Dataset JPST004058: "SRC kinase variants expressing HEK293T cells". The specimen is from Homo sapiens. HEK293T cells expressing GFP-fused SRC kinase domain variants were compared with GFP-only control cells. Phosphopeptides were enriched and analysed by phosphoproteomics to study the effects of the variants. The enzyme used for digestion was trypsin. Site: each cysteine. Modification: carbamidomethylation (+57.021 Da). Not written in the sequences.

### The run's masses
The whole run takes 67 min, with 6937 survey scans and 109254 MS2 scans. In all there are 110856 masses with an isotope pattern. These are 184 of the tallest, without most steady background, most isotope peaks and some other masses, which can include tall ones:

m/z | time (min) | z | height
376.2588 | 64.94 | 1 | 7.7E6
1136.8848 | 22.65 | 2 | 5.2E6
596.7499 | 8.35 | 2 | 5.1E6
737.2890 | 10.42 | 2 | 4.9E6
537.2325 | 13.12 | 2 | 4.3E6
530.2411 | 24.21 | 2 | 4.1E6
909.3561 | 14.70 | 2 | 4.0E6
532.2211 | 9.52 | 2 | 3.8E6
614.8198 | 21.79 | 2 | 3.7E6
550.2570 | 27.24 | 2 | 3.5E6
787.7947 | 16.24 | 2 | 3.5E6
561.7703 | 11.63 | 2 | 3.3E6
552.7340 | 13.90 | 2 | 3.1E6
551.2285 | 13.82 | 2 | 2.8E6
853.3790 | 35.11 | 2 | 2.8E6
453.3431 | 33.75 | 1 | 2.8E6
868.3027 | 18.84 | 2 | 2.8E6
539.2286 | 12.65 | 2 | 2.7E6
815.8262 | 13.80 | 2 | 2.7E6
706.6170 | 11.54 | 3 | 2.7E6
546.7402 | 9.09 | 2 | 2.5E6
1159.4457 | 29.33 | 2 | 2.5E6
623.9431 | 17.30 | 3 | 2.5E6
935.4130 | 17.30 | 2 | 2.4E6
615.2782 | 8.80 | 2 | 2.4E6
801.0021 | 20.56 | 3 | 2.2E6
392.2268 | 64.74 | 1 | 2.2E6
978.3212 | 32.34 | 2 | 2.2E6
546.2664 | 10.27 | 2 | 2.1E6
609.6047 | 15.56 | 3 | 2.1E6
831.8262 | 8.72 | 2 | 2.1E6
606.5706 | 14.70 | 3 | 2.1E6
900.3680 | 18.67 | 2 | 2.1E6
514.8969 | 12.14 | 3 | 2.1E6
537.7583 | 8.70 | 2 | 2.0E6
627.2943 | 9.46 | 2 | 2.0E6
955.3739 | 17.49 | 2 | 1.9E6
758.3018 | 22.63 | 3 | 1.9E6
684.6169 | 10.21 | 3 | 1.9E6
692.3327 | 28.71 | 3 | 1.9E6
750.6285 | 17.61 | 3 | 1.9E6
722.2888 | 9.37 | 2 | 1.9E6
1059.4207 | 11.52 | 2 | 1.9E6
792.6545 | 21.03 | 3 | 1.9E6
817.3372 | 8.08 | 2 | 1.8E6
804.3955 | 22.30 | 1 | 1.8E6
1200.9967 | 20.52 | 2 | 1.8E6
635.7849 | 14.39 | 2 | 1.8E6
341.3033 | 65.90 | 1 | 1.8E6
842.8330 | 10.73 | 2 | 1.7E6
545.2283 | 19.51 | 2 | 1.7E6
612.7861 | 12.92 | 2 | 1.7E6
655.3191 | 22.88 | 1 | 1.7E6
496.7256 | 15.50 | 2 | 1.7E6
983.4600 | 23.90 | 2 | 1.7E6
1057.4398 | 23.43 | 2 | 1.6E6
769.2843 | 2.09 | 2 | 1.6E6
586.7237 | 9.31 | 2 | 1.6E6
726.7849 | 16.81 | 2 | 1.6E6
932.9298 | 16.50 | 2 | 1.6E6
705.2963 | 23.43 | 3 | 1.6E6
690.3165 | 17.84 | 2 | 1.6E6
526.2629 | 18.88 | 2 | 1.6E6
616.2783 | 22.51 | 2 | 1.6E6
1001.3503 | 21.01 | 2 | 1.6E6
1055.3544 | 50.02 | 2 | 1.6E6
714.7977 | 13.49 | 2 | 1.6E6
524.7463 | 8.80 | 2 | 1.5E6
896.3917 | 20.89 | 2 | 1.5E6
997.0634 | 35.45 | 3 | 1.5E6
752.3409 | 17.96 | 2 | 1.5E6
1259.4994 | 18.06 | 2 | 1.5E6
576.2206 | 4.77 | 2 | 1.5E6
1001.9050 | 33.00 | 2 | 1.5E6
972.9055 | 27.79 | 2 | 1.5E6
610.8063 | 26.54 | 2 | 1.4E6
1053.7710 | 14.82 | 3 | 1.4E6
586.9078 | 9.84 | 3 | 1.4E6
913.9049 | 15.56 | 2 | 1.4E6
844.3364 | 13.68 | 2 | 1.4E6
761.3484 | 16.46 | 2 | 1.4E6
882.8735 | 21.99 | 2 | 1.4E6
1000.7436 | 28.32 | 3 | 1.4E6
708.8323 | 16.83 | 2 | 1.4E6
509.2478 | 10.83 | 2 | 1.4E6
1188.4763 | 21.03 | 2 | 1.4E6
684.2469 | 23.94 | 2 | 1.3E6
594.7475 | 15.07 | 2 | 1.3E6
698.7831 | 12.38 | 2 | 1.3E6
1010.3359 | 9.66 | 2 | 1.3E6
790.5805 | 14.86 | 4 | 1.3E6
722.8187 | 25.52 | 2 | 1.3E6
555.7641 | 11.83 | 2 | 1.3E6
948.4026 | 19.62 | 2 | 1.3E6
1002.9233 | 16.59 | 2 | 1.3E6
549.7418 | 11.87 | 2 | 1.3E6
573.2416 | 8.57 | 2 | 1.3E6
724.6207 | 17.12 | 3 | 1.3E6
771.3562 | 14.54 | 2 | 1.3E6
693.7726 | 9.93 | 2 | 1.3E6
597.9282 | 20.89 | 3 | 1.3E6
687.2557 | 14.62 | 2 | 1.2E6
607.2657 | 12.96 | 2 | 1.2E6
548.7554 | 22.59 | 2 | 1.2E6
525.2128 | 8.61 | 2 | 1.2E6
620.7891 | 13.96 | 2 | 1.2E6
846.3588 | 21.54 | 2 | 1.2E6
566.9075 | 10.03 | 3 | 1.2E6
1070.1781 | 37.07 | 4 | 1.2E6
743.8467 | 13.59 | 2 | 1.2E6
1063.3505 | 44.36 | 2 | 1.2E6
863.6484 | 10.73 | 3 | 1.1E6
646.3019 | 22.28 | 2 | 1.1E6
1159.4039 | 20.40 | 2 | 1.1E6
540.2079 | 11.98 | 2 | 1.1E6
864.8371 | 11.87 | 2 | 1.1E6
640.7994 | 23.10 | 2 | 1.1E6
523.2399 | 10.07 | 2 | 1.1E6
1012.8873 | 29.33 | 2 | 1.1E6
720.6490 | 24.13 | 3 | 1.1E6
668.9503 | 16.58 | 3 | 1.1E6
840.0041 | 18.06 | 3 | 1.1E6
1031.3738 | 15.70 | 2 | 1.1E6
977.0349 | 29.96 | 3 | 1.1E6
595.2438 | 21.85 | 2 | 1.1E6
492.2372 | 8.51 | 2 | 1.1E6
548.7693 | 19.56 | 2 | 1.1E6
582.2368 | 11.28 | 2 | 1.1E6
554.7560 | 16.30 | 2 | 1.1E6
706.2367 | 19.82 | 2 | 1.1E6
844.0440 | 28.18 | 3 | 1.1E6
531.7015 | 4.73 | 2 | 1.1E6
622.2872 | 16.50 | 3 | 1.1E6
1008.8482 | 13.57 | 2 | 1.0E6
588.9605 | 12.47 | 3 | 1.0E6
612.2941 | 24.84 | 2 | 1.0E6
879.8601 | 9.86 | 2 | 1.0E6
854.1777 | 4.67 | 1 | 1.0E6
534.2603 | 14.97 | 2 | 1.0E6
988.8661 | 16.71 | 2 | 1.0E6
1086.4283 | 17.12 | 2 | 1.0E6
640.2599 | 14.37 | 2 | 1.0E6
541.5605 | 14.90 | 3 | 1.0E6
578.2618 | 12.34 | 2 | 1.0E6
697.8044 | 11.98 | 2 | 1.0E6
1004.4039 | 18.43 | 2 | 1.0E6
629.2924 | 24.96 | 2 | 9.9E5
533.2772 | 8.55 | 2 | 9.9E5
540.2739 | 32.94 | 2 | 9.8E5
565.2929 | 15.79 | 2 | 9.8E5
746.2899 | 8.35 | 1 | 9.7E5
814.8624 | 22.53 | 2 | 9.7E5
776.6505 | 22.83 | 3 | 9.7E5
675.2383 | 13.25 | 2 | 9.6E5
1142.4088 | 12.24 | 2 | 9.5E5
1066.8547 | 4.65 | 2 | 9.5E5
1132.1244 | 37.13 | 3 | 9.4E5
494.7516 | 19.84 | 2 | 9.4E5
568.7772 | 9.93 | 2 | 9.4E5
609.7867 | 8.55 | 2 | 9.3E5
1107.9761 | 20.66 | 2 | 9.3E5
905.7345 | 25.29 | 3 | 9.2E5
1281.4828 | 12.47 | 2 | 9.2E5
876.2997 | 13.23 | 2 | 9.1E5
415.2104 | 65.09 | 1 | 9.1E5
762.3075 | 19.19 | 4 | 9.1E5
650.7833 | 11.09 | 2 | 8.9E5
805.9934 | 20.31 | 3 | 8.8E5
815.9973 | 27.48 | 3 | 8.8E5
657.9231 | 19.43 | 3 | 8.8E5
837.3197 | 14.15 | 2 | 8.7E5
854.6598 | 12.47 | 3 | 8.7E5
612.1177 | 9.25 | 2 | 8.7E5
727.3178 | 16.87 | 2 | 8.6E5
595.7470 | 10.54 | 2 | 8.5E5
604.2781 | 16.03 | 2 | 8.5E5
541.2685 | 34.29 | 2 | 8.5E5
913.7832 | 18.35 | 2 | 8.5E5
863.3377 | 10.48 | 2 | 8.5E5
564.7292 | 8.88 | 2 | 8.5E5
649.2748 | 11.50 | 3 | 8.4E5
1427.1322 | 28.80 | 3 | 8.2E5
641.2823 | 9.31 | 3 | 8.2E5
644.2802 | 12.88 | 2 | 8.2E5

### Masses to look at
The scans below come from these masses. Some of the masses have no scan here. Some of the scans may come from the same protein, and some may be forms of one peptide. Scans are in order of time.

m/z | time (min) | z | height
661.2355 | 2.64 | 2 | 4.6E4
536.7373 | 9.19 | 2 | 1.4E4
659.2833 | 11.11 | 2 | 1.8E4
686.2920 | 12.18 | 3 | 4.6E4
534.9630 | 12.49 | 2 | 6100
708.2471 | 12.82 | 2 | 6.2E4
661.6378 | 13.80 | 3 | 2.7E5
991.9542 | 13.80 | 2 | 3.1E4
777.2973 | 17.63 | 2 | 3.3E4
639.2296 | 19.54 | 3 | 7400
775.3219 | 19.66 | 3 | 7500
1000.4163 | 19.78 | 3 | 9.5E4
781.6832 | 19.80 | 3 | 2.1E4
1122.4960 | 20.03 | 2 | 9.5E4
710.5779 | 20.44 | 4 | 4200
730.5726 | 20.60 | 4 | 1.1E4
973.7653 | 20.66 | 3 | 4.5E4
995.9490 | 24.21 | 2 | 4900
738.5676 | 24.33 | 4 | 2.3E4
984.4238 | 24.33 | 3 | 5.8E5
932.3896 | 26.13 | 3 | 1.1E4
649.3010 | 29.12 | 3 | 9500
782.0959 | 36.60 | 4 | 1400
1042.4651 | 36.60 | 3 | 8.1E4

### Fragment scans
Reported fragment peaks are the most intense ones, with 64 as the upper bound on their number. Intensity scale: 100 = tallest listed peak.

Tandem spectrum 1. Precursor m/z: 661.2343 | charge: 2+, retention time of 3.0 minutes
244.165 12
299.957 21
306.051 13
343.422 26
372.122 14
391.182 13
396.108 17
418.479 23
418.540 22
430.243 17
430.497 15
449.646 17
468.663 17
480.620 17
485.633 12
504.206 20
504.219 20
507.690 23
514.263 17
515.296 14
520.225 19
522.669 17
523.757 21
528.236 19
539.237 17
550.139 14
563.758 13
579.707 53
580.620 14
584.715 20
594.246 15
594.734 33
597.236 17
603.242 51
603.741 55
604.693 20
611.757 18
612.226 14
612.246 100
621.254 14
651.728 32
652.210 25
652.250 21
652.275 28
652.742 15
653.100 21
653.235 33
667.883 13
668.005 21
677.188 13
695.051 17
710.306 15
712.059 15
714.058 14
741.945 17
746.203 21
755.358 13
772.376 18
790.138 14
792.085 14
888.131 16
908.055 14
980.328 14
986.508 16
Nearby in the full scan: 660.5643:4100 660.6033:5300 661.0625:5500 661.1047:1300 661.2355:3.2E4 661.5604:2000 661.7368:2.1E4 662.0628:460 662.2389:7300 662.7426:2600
Identified fragments: y2 at 244.165 | b6 at 677.188 | b7-H3PO4 at 746.203 | b9-H3PO4 at 980.328 | precursor-H3PO4^2+ at 612.246
Matches:
1. (pyro)-QSHS(ph)SSS(ph)PHPK | 0.30
2. (pyro)-QSHS(ph)S(ph)SSPHPK | 0.20
3. (pyro)-QSHSS(ph)SS(ph)PHPK | 0.10
4. (pyro)-QS(ph)HS(ph)SSSPHPK | 0.10
From: Serine/arginine repetitive matrix protein 2 (SRRM2, Q9UQ35), if the peptide is right

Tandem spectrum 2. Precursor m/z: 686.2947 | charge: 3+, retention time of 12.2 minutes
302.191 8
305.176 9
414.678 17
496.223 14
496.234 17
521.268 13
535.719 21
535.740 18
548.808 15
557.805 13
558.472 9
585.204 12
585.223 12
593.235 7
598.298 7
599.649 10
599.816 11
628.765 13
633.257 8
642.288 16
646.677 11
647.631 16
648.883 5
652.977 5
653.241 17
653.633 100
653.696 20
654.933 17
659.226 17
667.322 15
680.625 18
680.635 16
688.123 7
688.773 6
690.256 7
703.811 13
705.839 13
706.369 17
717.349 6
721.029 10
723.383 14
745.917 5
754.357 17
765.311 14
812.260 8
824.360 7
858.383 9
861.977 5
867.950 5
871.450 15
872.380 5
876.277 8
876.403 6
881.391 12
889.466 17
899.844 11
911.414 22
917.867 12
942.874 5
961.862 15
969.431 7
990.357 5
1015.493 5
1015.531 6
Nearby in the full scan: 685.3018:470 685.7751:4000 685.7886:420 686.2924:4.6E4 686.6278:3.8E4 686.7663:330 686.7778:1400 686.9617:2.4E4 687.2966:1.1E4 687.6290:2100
Identified fragments: y5 at 633.257 | y8 at 872.380 | y9 at 969.431 | y13^2+ at 705.839 | y14^2+ at 754.357 | b12^2+ at 628.765 | y9-H3PO4 at 871.450 | y11-H3PO4^2+ at 548.808 | y18-H3PO4^2+ at 911.414 | b8-H3PO4 at 765.311 | b10-H2O^2+ at 535.719 | b14-H2O^2+ at 703.811 | b17-H3PO4^2+ at 824.360 | precursor-H3PO4^3+ at 653.633 | precursor-NH3^3+ at 680.625
Matches:
1. HASSS(ph)PESPKPAPAPGS(ph)HR | 0.50
2. HAS(ph)SSPESPKPAPAPGS(ph)HR | 0.20
3. HASS(ph)SPESPKPAPAPGS(ph)HR | 0.15
4. HASSSPES(ph)PKPAPAPGS(ph)HR | 0.10
From: Serine/arginine repetitive matrix protein 2 (SRRM2, Q9UQ35)

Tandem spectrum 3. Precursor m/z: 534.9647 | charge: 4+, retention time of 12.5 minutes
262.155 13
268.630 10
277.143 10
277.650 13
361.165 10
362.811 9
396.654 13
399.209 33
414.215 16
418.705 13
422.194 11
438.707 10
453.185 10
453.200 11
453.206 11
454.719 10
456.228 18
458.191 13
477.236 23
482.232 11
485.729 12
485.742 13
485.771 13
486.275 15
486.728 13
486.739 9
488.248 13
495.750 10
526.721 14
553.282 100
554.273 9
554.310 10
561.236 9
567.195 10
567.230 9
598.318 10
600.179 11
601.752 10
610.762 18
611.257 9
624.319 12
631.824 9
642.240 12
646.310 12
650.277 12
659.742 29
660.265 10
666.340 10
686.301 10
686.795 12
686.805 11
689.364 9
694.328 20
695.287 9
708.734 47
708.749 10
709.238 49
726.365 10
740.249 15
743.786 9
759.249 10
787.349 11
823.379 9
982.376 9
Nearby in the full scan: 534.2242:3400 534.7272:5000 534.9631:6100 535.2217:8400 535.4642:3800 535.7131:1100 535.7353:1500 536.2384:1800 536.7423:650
Identified fragments: y3 at 399.209 | y4 at 456.228 | y5 at 553.282 | y5^2+ at 277.143 | y6 at 624.319 | b12^2+ at 708.734 | y5-NH3^2+ at 268.630 | b12-H3PO4^2+ at 659.742 | b14-H3PO4^2+ at 743.786 | b12^2+ 13C at 709.238
Matches:
1. HAS(ph)SS(ph)PES(ph)PKPAPAPGSHR | 0.25
2. HASS(ph)S(ph)PES(ph)PKPAPAPGSHR | 0.20
From: Serine/arginine repetitive matrix protein 2 (SRRM2, Q9UQ35), if the peptide is right

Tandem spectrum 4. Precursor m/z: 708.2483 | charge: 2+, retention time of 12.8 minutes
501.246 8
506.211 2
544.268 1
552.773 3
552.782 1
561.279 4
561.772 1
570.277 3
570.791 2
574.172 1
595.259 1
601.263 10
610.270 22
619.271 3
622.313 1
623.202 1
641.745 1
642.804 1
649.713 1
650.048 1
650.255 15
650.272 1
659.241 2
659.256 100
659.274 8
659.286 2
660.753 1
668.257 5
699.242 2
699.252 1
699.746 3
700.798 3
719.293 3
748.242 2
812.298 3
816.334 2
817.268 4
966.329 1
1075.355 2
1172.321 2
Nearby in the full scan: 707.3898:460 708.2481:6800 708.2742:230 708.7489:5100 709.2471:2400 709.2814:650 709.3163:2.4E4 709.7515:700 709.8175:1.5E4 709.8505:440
Identified fragments: y4 at 501.246 | y7 at 812.298 | b6 at 748.242 | b9 at 1172.321 | y9-NH3 at 1075.355 | b4-H3PO4 at 506.211 | b6-H3PO4 at 650.272 | b7-H3PO4 at 817.268 | precursor-H3PO4^2+ at 659.256 | precursor-H2O^2+ at 699.242 | precursor-H2O^2+ 13C at 699.746
Matches:
1. RS(ph)LS(ph)GSS(ph)PCPK | 0.55
From: Serine/arginine repetitive matrix protein 2 (SRRM2, Q9UQ35), if the peptide is right

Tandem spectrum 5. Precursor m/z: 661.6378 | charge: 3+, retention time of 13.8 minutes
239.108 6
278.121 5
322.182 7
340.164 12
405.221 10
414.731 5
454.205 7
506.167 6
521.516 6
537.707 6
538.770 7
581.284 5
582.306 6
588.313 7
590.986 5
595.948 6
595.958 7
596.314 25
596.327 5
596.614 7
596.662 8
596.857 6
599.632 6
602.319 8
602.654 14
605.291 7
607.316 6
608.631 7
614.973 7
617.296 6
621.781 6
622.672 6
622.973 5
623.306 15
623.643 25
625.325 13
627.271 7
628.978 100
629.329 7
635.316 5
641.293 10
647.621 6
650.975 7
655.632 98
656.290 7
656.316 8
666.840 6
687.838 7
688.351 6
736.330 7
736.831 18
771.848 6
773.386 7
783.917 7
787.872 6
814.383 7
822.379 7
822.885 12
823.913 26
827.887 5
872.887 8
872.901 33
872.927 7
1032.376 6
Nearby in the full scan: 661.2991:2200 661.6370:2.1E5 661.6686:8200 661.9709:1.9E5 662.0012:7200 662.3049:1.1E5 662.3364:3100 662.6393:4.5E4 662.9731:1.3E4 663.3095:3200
Identified fragments: y6^2+ at 322.182 | y8^2+ at 454.205 | y9^2+ at 537.707 | y13^2+ at 736.330 | y14^2+ at 771.848 | y15^2+ at 822.379 | y16^2+ at 872.901 | b3 at 340.164 | b6 at 625.325 | y8-H3PO4^2+ at 405.221 | y15-H3PO4^2+ at 773.386 | y16-H3PO4^2+ at 823.913 | b6-H2O at 607.316 | b12-H3PO4^2+ at 621.781 | precursor-H3PO4^3+ at 628.978 | precursor-H2O^3+ at 655.632 | y15^2+ 13C at 822.885
Matches:
1. THTTALAGRS(ph)PS(ph)PASGRR | 0.85
From: Serine/arginine repetitive matrix protein 2 (SRRM2, Q9UQ35)

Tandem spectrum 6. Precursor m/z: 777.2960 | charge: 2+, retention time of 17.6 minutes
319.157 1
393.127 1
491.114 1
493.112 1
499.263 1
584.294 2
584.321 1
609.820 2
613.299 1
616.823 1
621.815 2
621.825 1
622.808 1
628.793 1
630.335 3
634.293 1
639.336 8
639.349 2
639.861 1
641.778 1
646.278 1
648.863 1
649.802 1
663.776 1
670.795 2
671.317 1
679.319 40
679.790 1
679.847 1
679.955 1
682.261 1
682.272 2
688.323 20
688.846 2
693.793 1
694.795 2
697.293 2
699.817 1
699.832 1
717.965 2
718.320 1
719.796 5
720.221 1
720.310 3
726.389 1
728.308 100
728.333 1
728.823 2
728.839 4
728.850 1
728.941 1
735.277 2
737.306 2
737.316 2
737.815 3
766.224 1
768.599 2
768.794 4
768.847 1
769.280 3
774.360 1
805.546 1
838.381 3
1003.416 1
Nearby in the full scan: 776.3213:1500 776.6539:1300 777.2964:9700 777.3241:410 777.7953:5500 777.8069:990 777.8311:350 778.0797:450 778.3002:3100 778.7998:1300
Identified fragments: y5 at 682.272 | y6 at 838.381 | y10^2+ at 693.793 | b3 at 491.114 | y5-H3PO4 at 584.294 | b3-H3PO4 at 393.127 | precursor-H3PO4^2+ at 728.308 | precursor-NH3^2+ at 768.794
Matches:
1. S(ph)RS(ph)PQRPGWS(ph)R | 0.35
From: Serine/arginine repetitive matrix protein 2 (SRRM2, Q9UQ35), if the peptide is right

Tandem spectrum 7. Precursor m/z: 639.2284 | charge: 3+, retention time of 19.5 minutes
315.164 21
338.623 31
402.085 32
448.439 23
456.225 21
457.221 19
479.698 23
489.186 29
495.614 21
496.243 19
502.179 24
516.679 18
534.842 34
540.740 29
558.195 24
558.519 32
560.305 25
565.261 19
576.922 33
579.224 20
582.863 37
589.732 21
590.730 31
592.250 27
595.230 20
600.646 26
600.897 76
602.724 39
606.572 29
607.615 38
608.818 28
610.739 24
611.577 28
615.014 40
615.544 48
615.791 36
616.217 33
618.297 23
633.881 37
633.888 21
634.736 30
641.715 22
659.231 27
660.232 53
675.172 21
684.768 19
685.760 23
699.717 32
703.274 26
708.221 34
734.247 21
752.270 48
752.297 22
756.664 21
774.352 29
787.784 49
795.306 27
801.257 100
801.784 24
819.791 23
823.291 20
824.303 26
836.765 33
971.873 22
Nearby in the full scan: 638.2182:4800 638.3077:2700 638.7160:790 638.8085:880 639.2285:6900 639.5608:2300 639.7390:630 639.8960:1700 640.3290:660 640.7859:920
Identified fragments: y11^2+ at 708.221 | y12^2+ at 801.257 | y13^2+ at 836.765 | y15^3+ at 615.544 | b4 at 315.164 | y7-H3PO4 at 774.352 | y10-H3PO4^2+ at 579.224 | y11-H3PO4^2+ at 659.231 | y11-NH3^2+ at 699.717 | y12-H3PO4^2+ at 752.270 | y13-H3PO4^2+ at 787.784 | y14-H3PO4^2+ at 823.291 | precursor-H3PO4^3+ at 606.572
Matches:
1. ATAAWCTDS(ph)GS(ph)DDSRR | 0.25
2. ATAAWCTDS(ph)GSDDS(ph)RR | 0.20
3. ATAAWCTDSGS(ph)DDS(ph)RR | 0.15
4. ATAAWCT(ph)DSGS(ph)DDSRR | 0.10
From: WD repeat and FYVE domain-containing protein 3 (WDFY3, Q8IZQ1), if the peptide is right

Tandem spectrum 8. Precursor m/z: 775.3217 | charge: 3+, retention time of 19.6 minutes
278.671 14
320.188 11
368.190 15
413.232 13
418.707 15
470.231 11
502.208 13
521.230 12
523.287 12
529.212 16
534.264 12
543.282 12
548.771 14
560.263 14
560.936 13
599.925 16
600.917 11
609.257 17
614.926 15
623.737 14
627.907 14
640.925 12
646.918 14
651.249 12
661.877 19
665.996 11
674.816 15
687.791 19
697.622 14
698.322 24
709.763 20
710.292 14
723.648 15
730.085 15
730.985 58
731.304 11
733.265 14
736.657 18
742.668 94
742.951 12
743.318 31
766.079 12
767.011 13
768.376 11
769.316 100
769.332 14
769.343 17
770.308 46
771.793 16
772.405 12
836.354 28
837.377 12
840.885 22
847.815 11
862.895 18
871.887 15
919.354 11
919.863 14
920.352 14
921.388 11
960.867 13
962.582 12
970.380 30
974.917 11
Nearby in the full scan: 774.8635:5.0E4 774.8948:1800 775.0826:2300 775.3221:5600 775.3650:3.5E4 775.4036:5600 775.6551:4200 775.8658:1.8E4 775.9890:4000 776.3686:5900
Identified fragments: y4^2+ at 278.671 | y6^2+ at 418.707 | y7^2+ at 502.208 | y10^2+ at 687.791 | y14^2+ at 919.354 | y5-H3PO4^2+ at 320.188 | y15-H2O^2+ at 960.867 | b4-H2O at 368.190 | b5-NH3 at 470.231 | precursor-H3PO4^3+ at 742.668 | precursor-H2O^3+ at 769.316 | y14^2+ 13C at 919.863
Matches:
1. QGSITS(ph)PQANEQS(ph)VT(ph)PQRR | 0.60
From: Serine/arginine repetitive matrix protein 2 (SRRM2, Q9UQ35), if the peptide is right

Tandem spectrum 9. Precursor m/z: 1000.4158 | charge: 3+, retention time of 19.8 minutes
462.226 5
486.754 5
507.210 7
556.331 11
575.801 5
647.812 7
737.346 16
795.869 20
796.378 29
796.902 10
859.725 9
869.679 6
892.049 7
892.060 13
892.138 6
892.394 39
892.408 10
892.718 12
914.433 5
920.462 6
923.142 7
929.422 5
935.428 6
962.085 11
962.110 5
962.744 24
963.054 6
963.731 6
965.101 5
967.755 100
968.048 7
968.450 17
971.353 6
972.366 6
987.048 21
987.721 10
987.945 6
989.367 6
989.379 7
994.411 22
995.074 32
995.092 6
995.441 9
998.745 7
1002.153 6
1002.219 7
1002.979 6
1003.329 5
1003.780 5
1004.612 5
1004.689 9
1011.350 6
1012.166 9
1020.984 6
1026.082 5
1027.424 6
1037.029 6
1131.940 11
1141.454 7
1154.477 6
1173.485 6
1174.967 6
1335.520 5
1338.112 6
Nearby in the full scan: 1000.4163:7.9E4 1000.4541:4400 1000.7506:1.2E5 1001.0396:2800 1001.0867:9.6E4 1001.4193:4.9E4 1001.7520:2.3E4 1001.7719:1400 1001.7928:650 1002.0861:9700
Identified fragments: y4 at 556.331 | y5 at 737.346 | y7^2+ at 462.226 | y13^2+ at 795.869 | b10 at 1141.454 | b20^2+ at 1131.940 | precursor-H3PO4^3+ at 967.755 | precursor-H2O^3+ at 994.411 | y13^2+ 13C at 796.378
Matches:
1. S(ph)GT(ph)PPRQGSITS(ph)PQANEQSVT(ph)PQRR | 0.20
2. SGT(ph)PPRQGS(ph)ITS(ph)PQANEQSVT(ph)PQRR | 0.10
3. S(ph)GTPPRQGS(ph)ITS(ph)PQANEQSVT(ph)PQRR | 0.10
From: Serine/arginine repetitive matrix protein 2 (SRRM2, Q9UQ35), if the peptide is right

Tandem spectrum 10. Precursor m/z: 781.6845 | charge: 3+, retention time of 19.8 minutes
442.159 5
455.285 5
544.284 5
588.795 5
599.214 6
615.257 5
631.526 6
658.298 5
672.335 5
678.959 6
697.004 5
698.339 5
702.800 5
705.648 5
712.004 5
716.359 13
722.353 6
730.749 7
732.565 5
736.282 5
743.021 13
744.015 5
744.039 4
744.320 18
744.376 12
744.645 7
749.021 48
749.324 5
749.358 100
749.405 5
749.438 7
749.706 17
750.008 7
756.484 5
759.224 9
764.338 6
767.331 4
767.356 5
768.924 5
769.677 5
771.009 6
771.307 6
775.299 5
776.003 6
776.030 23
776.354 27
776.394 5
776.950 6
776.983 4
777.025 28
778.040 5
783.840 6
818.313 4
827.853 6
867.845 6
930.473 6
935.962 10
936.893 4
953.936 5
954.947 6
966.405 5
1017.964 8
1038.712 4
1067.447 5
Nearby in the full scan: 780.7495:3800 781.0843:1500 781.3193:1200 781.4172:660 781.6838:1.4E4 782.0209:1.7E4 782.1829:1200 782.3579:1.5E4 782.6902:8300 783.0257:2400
Identified fragments: y10^2+ at 588.795 | y13^2+ at 764.338 | y18-H3PO4^2+ at 953.936 | y19-H3PO4^2+ at 1017.964 | precursor-H3PO4^3+ at 749.021 | precursor-NH3^3+ at 776.003 | precursor-H3PO4^3+ 13C at 749.358
Matches:
1. LPQSSSSESS(ph)PPS(ph)PQPTKVSR | 0.15
2. LPQSSSSESSPPSPQPT(ph)KVS(ph)R | 0.05
3. LPQSSSSESS(ph)PPSPQPTKVS(ph)R | 0.05
4. LPQSSSSES(ph)SPPS(ph)PQPTKVSR | 0.05
From: Serine/arginine repetitive matrix protein 2 (SRRM2, Q9UQ35), if the peptide is right

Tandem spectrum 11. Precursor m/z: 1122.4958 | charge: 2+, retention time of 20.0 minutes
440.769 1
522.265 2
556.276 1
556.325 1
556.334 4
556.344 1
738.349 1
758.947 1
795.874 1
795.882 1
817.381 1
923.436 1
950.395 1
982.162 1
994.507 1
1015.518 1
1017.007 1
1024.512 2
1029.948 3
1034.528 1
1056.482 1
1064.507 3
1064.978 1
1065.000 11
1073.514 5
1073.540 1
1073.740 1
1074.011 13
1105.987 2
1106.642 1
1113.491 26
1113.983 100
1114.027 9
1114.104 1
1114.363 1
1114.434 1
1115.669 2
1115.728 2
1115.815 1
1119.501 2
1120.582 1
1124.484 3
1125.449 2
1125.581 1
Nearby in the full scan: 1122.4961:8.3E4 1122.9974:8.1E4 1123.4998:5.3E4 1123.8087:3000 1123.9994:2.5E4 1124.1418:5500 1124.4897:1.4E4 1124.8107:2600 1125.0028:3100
Identified fragments: y4 at 556.334 | y7 at 923.436 | y13^2+ at 795.874 | y17^2+ at 1029.948 | b9 at 950.395 | y12-H2O^2+ at 738.349 | b6-H3PO4 at 556.276 | precursor-H3PO4^2+ at 1073.514 | precursor-H2O^2+ at 1113.491 | precursor-NH3^2+ at 1113.983
Matches:
1. QGSITS(ph)PQANEQSVT(ph)PQRR | 0.35
2. QGS(ph)ITSPQANEQSVT(ph)PQRR | 0.20
3. QGSITS(ph)PQANEQS(ph)VTPQRR | 0.15
4. QGS(ph)ITSPQANEQS(ph)VTPQRR | 0.10
From: Serine/arginine repetitive matrix protein 2 (SRRM2, Q9UQ35), if the peptide is right

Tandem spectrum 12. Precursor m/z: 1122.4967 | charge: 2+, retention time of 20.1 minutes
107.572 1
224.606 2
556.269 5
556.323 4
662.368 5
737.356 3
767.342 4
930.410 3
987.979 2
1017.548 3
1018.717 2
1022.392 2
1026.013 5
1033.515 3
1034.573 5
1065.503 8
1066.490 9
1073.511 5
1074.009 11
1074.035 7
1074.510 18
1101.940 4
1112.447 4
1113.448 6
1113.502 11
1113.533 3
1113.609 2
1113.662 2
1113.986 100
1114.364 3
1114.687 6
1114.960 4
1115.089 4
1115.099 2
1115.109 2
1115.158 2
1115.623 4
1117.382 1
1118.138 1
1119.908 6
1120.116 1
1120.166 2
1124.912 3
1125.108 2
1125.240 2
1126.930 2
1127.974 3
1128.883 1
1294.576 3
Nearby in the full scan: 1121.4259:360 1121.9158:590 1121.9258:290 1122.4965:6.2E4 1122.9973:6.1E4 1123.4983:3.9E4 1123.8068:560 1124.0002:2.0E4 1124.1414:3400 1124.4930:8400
Identified fragments: y4 at 556.323 | y5 at 737.356 | y10 at 1294.576 | b6-H3PO4 at 556.269 | precursor-H3PO4^2+ at 1073.511 | precursor-H2O^2+ at 1113.502 | precursor-NH3^2+ at 1113.986 | precursor-H3PO4^2+ 13C at 1074.009 | precursor-H3PO4^2+ 13C2 at 1074.510
Matches:
1. QGS(ph)ITSPQANEQSVT(ph)PQRR | 0.20
2. QGSITS(ph)PQANEQSVT(ph)PQRR | 0.20
From: Serine/arginine repetitive matrix protein 2 (SRRM2, Q9UQ35), if the peptide is right

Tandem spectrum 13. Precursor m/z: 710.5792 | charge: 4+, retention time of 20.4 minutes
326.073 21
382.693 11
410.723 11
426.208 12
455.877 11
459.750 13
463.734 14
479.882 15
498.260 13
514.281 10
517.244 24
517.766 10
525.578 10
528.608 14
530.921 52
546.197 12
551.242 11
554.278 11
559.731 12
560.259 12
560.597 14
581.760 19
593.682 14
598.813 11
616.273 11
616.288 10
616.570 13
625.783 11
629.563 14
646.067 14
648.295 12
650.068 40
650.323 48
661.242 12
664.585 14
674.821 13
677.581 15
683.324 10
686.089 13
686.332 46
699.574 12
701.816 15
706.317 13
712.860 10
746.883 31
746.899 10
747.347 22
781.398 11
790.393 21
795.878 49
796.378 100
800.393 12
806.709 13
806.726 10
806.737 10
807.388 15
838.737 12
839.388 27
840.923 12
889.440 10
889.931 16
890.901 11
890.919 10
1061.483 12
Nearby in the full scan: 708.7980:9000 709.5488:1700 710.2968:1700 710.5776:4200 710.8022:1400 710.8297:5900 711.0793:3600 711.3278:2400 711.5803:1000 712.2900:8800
Identified fragments: y11^2+ at 683.324 | y11^3+ at 455.877 | y12^2+ at 747.347 | y13^2+ at 795.878 | y13^3+ at 530.921 | y14^2+ at 839.388 | y22^3+ at 838.737 | b3 at 326.073 | b10 at 1061.483 | b11^2+ at 581.760 | y8-H2O^2+ at 517.244 | y10-H3PO4^2+ at 598.813 | y13-H3PO4^2+ at 746.883 | y14-H3PO4^2+ at 790.393 | y15-H3PO4^2+ at 840.923 | b12-H2O^2+ at 616.273 | b16-H3PO4^2+ at 781.398 | precursor-H3PO4^4+ at 686.089 | precursor-NH3^4+ at 706.317
Matches:
1. SGT(ph)PPRQGSITSPQANEQSVT(ph)PQRR | 0.25
2. SGT(ph)PPRQGSITSPQANEQS(ph)VTPQRR | 0.15
3. S(ph)GTPPRQGSITSPQANEQSVT(ph)PQRR | 0.15
4. SGTPPRQGS(ph)ITSPQANEQSVT(ph)PQRR | 0.15
From: Serine/arginine repetitive matrix protein 2 (SRRM2, Q9UQ35), if the peptide is right

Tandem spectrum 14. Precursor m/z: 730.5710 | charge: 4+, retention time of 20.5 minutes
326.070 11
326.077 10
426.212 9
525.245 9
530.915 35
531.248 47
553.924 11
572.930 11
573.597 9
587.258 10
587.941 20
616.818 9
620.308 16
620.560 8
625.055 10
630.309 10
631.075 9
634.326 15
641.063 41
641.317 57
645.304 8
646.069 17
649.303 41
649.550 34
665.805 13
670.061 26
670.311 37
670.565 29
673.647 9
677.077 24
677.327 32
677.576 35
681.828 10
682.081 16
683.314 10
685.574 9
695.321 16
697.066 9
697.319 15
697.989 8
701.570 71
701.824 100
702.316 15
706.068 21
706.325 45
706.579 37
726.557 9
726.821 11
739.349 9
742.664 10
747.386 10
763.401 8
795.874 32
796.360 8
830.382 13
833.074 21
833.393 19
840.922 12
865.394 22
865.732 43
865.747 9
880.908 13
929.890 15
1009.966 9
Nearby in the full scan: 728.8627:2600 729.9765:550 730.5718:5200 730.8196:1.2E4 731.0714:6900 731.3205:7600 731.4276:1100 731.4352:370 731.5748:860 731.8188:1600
Identified fragments: -
Matches: none found

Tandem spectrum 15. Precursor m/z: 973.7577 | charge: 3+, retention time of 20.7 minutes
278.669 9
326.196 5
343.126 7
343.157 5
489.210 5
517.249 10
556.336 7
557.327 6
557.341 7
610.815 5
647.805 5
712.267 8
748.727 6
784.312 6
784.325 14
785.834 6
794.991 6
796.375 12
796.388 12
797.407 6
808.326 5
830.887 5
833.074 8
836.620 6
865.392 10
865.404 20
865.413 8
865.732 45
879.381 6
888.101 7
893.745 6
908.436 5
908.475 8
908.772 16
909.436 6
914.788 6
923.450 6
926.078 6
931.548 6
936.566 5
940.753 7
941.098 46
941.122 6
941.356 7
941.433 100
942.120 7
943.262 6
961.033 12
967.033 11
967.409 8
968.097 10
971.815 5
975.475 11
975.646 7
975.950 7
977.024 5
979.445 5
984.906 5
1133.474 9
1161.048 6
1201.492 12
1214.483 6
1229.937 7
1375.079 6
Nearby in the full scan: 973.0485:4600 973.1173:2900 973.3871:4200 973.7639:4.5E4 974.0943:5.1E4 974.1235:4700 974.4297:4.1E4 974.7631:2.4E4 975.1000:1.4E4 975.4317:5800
Identified fragments: -
Matches: no confident match

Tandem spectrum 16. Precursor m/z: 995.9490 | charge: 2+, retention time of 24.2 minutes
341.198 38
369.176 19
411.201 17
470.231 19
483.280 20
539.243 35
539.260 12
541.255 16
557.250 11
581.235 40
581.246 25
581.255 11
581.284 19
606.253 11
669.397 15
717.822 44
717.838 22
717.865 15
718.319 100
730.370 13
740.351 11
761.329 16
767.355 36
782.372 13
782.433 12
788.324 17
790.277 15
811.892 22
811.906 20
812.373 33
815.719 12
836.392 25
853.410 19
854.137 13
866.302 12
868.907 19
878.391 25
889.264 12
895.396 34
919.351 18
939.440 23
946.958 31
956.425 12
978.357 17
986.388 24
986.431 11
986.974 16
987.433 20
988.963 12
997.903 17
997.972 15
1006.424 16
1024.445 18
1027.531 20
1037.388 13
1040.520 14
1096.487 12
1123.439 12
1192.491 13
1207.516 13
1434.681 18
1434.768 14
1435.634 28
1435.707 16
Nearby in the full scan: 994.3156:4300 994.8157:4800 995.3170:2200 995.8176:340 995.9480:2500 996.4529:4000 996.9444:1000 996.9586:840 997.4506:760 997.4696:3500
Identified fragments: y4 at 581.246 | y6 at 767.355 | y7 at 895.396 | y8 at 1024.445 | y12^2+ at 717.822 | y13^2+ at 761.329 | b4 at 369.176 | b5 at 470.231 | b6 at 557.250 | b8 at 782.372 | b9 at 853.410 | b11 at 1096.487 | y7-NH3 at 878.391 | y8-H2O at 1006.424 | y9-H3PO4 at 1040.520 | y10-NH3 at 1192.491 | b6-H2O at 539.243 | b9-NH3 at 836.392 | b12-NH3 at 1207.516 | precursor-H3PO4^2+ at 946.958 | precursor-NH3^2+ at 987.433 | internal-PQAN at 411.201
Matches:
1. (pyro)-QGSITSPQANEQSVT(ph)PQR | 0.98
From: Serine/arginine repetitive matrix protein 2 (SRRM2, Q9UQ35)

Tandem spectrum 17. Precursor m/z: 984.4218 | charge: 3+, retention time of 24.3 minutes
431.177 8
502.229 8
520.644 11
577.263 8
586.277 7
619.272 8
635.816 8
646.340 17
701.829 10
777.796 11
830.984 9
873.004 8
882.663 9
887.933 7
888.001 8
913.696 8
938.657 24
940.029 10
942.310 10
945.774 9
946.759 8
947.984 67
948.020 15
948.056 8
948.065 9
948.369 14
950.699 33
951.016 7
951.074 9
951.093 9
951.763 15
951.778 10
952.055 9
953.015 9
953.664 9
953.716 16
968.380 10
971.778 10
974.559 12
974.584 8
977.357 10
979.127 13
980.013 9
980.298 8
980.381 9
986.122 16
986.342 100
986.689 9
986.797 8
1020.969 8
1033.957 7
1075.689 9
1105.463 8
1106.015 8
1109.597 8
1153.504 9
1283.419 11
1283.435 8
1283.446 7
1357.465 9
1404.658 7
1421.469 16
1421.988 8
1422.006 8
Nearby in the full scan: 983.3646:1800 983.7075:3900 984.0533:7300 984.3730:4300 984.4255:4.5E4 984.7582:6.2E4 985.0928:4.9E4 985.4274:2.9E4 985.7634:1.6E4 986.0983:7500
Identified fragments: y6 at 646.340 | y10 at 1153.504 | y10^2+ at 577.263 | y9-NH3 at 980.381 | b20-H3PO4^2+ at 1020.969 | precursor-H3PO4^3+ at 951.763
Matches:
1. RGEGDAPFS(ph)EPGTTSTQRPSS(ph)PETATK | 0.20
2. RGEGDAPFSEPGTTS(ph)TQRPSS(ph)PETATK | 0.10
3. RGEGDAPFSEPGTTSTQRPS(ph)S(ph)PETATK | 0.05
From: Serine/arginine repetitive matrix protein 2 (SRRM2, Q9UQ35), if the peptide is right

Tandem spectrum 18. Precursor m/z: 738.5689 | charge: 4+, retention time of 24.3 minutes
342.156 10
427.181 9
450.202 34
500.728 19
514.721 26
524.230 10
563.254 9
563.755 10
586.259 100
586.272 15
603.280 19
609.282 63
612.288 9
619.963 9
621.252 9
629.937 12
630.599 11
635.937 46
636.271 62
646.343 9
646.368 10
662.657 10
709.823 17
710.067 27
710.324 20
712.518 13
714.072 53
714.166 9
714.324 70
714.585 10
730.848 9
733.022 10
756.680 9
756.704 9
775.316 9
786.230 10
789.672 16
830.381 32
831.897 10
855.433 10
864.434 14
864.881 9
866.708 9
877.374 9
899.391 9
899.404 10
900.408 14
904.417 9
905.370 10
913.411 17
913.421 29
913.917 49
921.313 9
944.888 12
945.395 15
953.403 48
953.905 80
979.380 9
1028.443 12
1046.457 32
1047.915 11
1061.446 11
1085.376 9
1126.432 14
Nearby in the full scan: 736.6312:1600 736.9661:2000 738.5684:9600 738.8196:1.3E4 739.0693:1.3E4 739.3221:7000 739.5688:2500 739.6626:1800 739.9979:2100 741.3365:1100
Identified fragments: y6 at 646.343 | y17^2+ at 913.421 | y17^3+ at 609.282 | y19^2+ at 1061.446 | b6 at 586.259 | b7^2+ at 342.156 | b8 at 830.381 | b10 at 1126.432 | y17-H3PO4^2+ at 864.434 | y17-H2O^2+ at 904.417 | b9-H3PO4 at 899.404 | b9-H2O at 979.380 | b9-H3PO4^2+ at 450.202 | b10-H3PO4 at 1028.443 | b10-H3PO4^2+ at 514.721 | b11-H3PO4^2+ at 563.254 | precursor-H3PO4^4+ at 714.072 | b11-H3PO4^2+ 13C at 563.755 | precursor-H3PO4^4+ 13C at 714.324 | y17^2+ 13C at 913.917
Matches:
1. RGEGDAPFS(ph)EPGTTSTQRPSS(ph)PETATK | 0.25
2. RGEGDAPFSEPGTTS(ph)TQRPSS(ph)PETATK | 0.10
3. RGEGDAPFS(ph)EPGTTS(ph)TQRPSSPETATK | 0.10
4. RGEGDAPFSEPGTTSTQRPS(ph)S(ph)PETATK | 0.10
From: Serine/arginine repetitive matrix protein 2 (SRRM2, Q9UQ35), if the peptide is right

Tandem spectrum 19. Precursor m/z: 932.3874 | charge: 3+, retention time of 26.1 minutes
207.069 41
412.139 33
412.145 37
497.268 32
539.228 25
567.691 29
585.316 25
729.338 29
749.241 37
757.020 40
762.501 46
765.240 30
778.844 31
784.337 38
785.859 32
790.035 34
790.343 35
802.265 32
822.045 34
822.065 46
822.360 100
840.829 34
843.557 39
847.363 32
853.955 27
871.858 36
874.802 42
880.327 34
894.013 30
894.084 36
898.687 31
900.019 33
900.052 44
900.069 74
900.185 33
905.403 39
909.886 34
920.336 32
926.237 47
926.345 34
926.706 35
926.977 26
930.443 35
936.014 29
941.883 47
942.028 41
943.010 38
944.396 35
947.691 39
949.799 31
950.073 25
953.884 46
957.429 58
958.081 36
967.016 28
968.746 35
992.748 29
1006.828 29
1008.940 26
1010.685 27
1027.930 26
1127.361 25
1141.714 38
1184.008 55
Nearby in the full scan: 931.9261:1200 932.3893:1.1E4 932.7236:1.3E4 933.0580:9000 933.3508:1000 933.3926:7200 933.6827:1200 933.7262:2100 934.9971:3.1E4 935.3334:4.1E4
Identified fragments: -
Matches: not identified

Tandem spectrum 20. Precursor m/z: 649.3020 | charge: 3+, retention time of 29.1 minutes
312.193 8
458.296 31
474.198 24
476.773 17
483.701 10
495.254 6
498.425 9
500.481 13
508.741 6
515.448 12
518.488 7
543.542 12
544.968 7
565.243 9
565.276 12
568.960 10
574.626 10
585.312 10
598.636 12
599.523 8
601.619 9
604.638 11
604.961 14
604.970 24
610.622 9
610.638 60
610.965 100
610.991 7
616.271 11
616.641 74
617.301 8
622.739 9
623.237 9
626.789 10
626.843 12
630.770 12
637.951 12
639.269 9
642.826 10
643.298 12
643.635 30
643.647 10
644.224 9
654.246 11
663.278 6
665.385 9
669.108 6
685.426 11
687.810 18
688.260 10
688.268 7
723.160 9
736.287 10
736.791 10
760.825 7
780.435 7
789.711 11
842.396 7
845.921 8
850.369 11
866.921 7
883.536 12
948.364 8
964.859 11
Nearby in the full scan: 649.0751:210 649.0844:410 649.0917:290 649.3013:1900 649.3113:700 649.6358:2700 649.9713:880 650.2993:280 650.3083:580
Identified fragments: y4 at 458.296 | y6 at 685.426 | y8 at 883.536 | b5 at 565.276 | b12^2+ at 688.260 | y9-H3PO4^2+ at 476.773 | b6-NH3 at 663.278 | b11-NH3^2+ at 622.739 | b12-H3PO4^2+ at 639.269 | b13-NH3^2+ at 736.287 | precursor-H3PO4^3+ at 616.641 | precursor-H2O^3+ at 643.298 | precursor-NH3^3+ at 643.635 | internal-PLT at 312.193 | b11-NH3^2+ 13C at 623.237 | b13-NH3^2+ 13C at 736.791
Matches:
1. QEGHLDSES(ph)PTNIPLTK | 0.80
2. QEGHLDS(ph)ESPTNIPLTK | 0.05
From: Pleckstrin homology domain-containing family G member 2 (PLEKHG2, Q9H7P9)

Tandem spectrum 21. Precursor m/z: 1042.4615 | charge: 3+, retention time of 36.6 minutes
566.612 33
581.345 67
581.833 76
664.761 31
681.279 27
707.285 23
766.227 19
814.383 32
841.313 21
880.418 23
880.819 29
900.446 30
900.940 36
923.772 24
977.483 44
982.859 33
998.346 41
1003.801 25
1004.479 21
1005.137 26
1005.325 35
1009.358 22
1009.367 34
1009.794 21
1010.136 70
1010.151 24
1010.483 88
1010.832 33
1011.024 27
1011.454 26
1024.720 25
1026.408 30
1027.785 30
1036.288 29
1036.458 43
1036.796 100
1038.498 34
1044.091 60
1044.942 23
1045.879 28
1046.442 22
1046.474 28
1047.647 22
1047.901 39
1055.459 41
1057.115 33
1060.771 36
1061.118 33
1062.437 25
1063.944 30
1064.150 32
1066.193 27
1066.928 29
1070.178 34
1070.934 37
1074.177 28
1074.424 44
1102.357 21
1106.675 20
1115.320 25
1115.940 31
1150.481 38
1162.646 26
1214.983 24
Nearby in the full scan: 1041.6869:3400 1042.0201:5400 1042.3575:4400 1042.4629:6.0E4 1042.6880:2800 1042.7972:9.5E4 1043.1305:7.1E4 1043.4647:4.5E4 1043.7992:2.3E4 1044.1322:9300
Identified fragments: -
Matches: no confident match

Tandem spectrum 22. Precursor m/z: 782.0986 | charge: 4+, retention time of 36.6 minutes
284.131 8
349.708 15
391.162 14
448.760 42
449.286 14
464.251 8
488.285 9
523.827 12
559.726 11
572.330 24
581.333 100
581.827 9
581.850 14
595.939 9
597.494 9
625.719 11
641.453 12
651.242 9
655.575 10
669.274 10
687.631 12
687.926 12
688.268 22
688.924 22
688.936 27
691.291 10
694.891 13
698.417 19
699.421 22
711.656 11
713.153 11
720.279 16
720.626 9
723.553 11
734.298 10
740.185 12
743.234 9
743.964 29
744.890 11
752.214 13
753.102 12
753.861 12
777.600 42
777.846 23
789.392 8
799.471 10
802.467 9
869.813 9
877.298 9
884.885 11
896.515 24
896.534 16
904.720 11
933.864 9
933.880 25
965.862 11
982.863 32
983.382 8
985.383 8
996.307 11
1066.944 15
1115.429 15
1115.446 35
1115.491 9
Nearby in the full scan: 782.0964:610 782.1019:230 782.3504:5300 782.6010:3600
Identified fragments: y4 at 488.285 | y6 at 698.417 | y6^2+ at 349.708 | y7 at 799.471 | y8 at 896.515 | y8^2+ at 448.760 | y11^2+ at 581.333 | b15^2+ at 869.813 | b17^2+ at 982.863 | b17^3+ at 655.575 | b18^3+ at 687.926 | b19^3+ at 720.279 | b20^2+ at 1115.429 | b20^3+ at 743.964 | y11-H2O^2+ at 572.330 | b17-H3PO4^2+ at 933.880 | precursor-H2O^4+ at 777.600 | precursor-NH3^4+ at 777.846 | internal-PPAPT at 464.251
Matches:
1. SATRPS(ph)PS(ph)PERSS(ph)TGPEPPAPTPLLAER | 0.15
2. SATRPS(ph)PS(ph)PERS(ph)STGPEPPAPTPLLAER | 0.15
3. S(ph)ATRPS(ph)PS(ph)PERSSTGPEPPAPTPLLAER | 0.10
4. SAT(ph)RPS(ph)PS(ph)PERSSTGPEPPAPTPLLAER | 0.05
From: Serine/arginine repetitive matrix protein 2 (SRRM2, Q9UQ35), if the peptide is right

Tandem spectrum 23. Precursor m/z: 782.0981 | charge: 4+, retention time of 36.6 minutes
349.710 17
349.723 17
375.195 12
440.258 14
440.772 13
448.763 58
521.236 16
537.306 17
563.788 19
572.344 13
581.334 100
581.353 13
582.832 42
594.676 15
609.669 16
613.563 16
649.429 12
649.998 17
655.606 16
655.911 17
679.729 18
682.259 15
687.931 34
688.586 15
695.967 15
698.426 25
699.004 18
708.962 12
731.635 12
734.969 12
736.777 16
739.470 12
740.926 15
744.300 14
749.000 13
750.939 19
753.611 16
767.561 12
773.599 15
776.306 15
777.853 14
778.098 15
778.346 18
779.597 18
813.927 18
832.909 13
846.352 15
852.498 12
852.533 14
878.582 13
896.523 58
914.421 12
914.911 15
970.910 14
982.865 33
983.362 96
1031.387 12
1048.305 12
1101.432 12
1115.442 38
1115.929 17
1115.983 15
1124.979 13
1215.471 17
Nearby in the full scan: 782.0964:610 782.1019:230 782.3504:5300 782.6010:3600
Identified fragments: -
Matches: no reliable match

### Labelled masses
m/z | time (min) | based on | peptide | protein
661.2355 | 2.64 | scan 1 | (pyro)-QSHS(ph)SSS(ph)PHPK (only a guess) | SRRM2, if the peptide is right
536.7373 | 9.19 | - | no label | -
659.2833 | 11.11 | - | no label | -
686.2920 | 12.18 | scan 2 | HASSS(ph)PESPKPAPAPGS(ph)HR (site uncertain) | SRRM2
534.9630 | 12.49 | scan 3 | HAS(ph)SS(ph)PES(ph)PKPAPAPGSHR (only a guess) | SRRM2, if the peptide is right
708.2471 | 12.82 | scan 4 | RS(ph)LS(ph)GSS(ph)PCPK (uncertain) | SRRM2, if the peptide is right
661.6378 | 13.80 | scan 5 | THTTALAGRS(ph)PS(ph)PASGRR | SRRM2
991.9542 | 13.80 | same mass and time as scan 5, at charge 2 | THTTALAGRS(ph)PS(ph)PASGRR | SRRM2
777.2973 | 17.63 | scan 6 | S(ph)RS(ph)PQRPGWS(ph)R (only a guess) | SRRM2, if the peptide is right
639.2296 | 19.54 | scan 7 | ATAAWCTDS(ph)GS(ph)DDSRR (only a guess) | WDFY3, if the peptide is right
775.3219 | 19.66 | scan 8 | QGSITS(ph)PQANEQS(ph)VT(ph)PQRR (uncertain) | SRRM2, if the peptide is right
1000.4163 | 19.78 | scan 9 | S(ph)GT(ph)PPRQGSITS(ph)PQANEQSVT(ph)PQRR (only a guess) | SRRM2, if the peptide is right
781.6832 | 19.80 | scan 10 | LPQSSSSESS(ph)PPS(ph)PQPTKVSR (only a guess) | SRRM2, if the peptide is right
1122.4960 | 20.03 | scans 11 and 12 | QGSITS(ph)PQANEQSVT(ph)PQRR (only a guess) | SRRM2, if the peptide is right
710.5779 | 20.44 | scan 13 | SGT(ph)PPRQGSITSPQANEQSVT(ph)PQRR (only a guess) | SRRM2, if the peptide is right
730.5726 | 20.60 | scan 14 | no label | -
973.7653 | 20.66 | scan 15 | no label | -
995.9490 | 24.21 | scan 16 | (pyro)-QGSITSPQANEQSVT(ph)PQR | SRRM2
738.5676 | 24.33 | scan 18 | RGEGDAPFS(ph)EPGTTSTQRPSS(ph)PETATK (only a guess) | SRRM2, if the peptide is right
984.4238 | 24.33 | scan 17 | RGEGDAPFS(ph)EPGTTSTQRPSS(ph)PETATK (only a guess) | SRRM2, if the peptide is right
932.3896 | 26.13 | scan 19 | no label | -
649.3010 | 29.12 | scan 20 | QEGHLDSES(ph)PTNIPLTK (site uncertain) | PLEKHG2
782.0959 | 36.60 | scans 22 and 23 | SATRPS(ph)PS(ph)PERSS(ph)TGPEPPAPTPLLAER (only a guess) | SRRM2, if the peptide is right
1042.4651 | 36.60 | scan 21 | no label | -

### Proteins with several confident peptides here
- Scans 2, 5 and 16: 3 peptides of Serine/arginine repetitive matrix protein 2 (SRRM2, Q9UQ35). These scans cover residues 286-303, 433-451 and 852-869 of its 2752 residues. Scans 1, 3, 4, 6, 8, 9, 10, 11, 12, 13, 17, 18 and 22 may belong here too.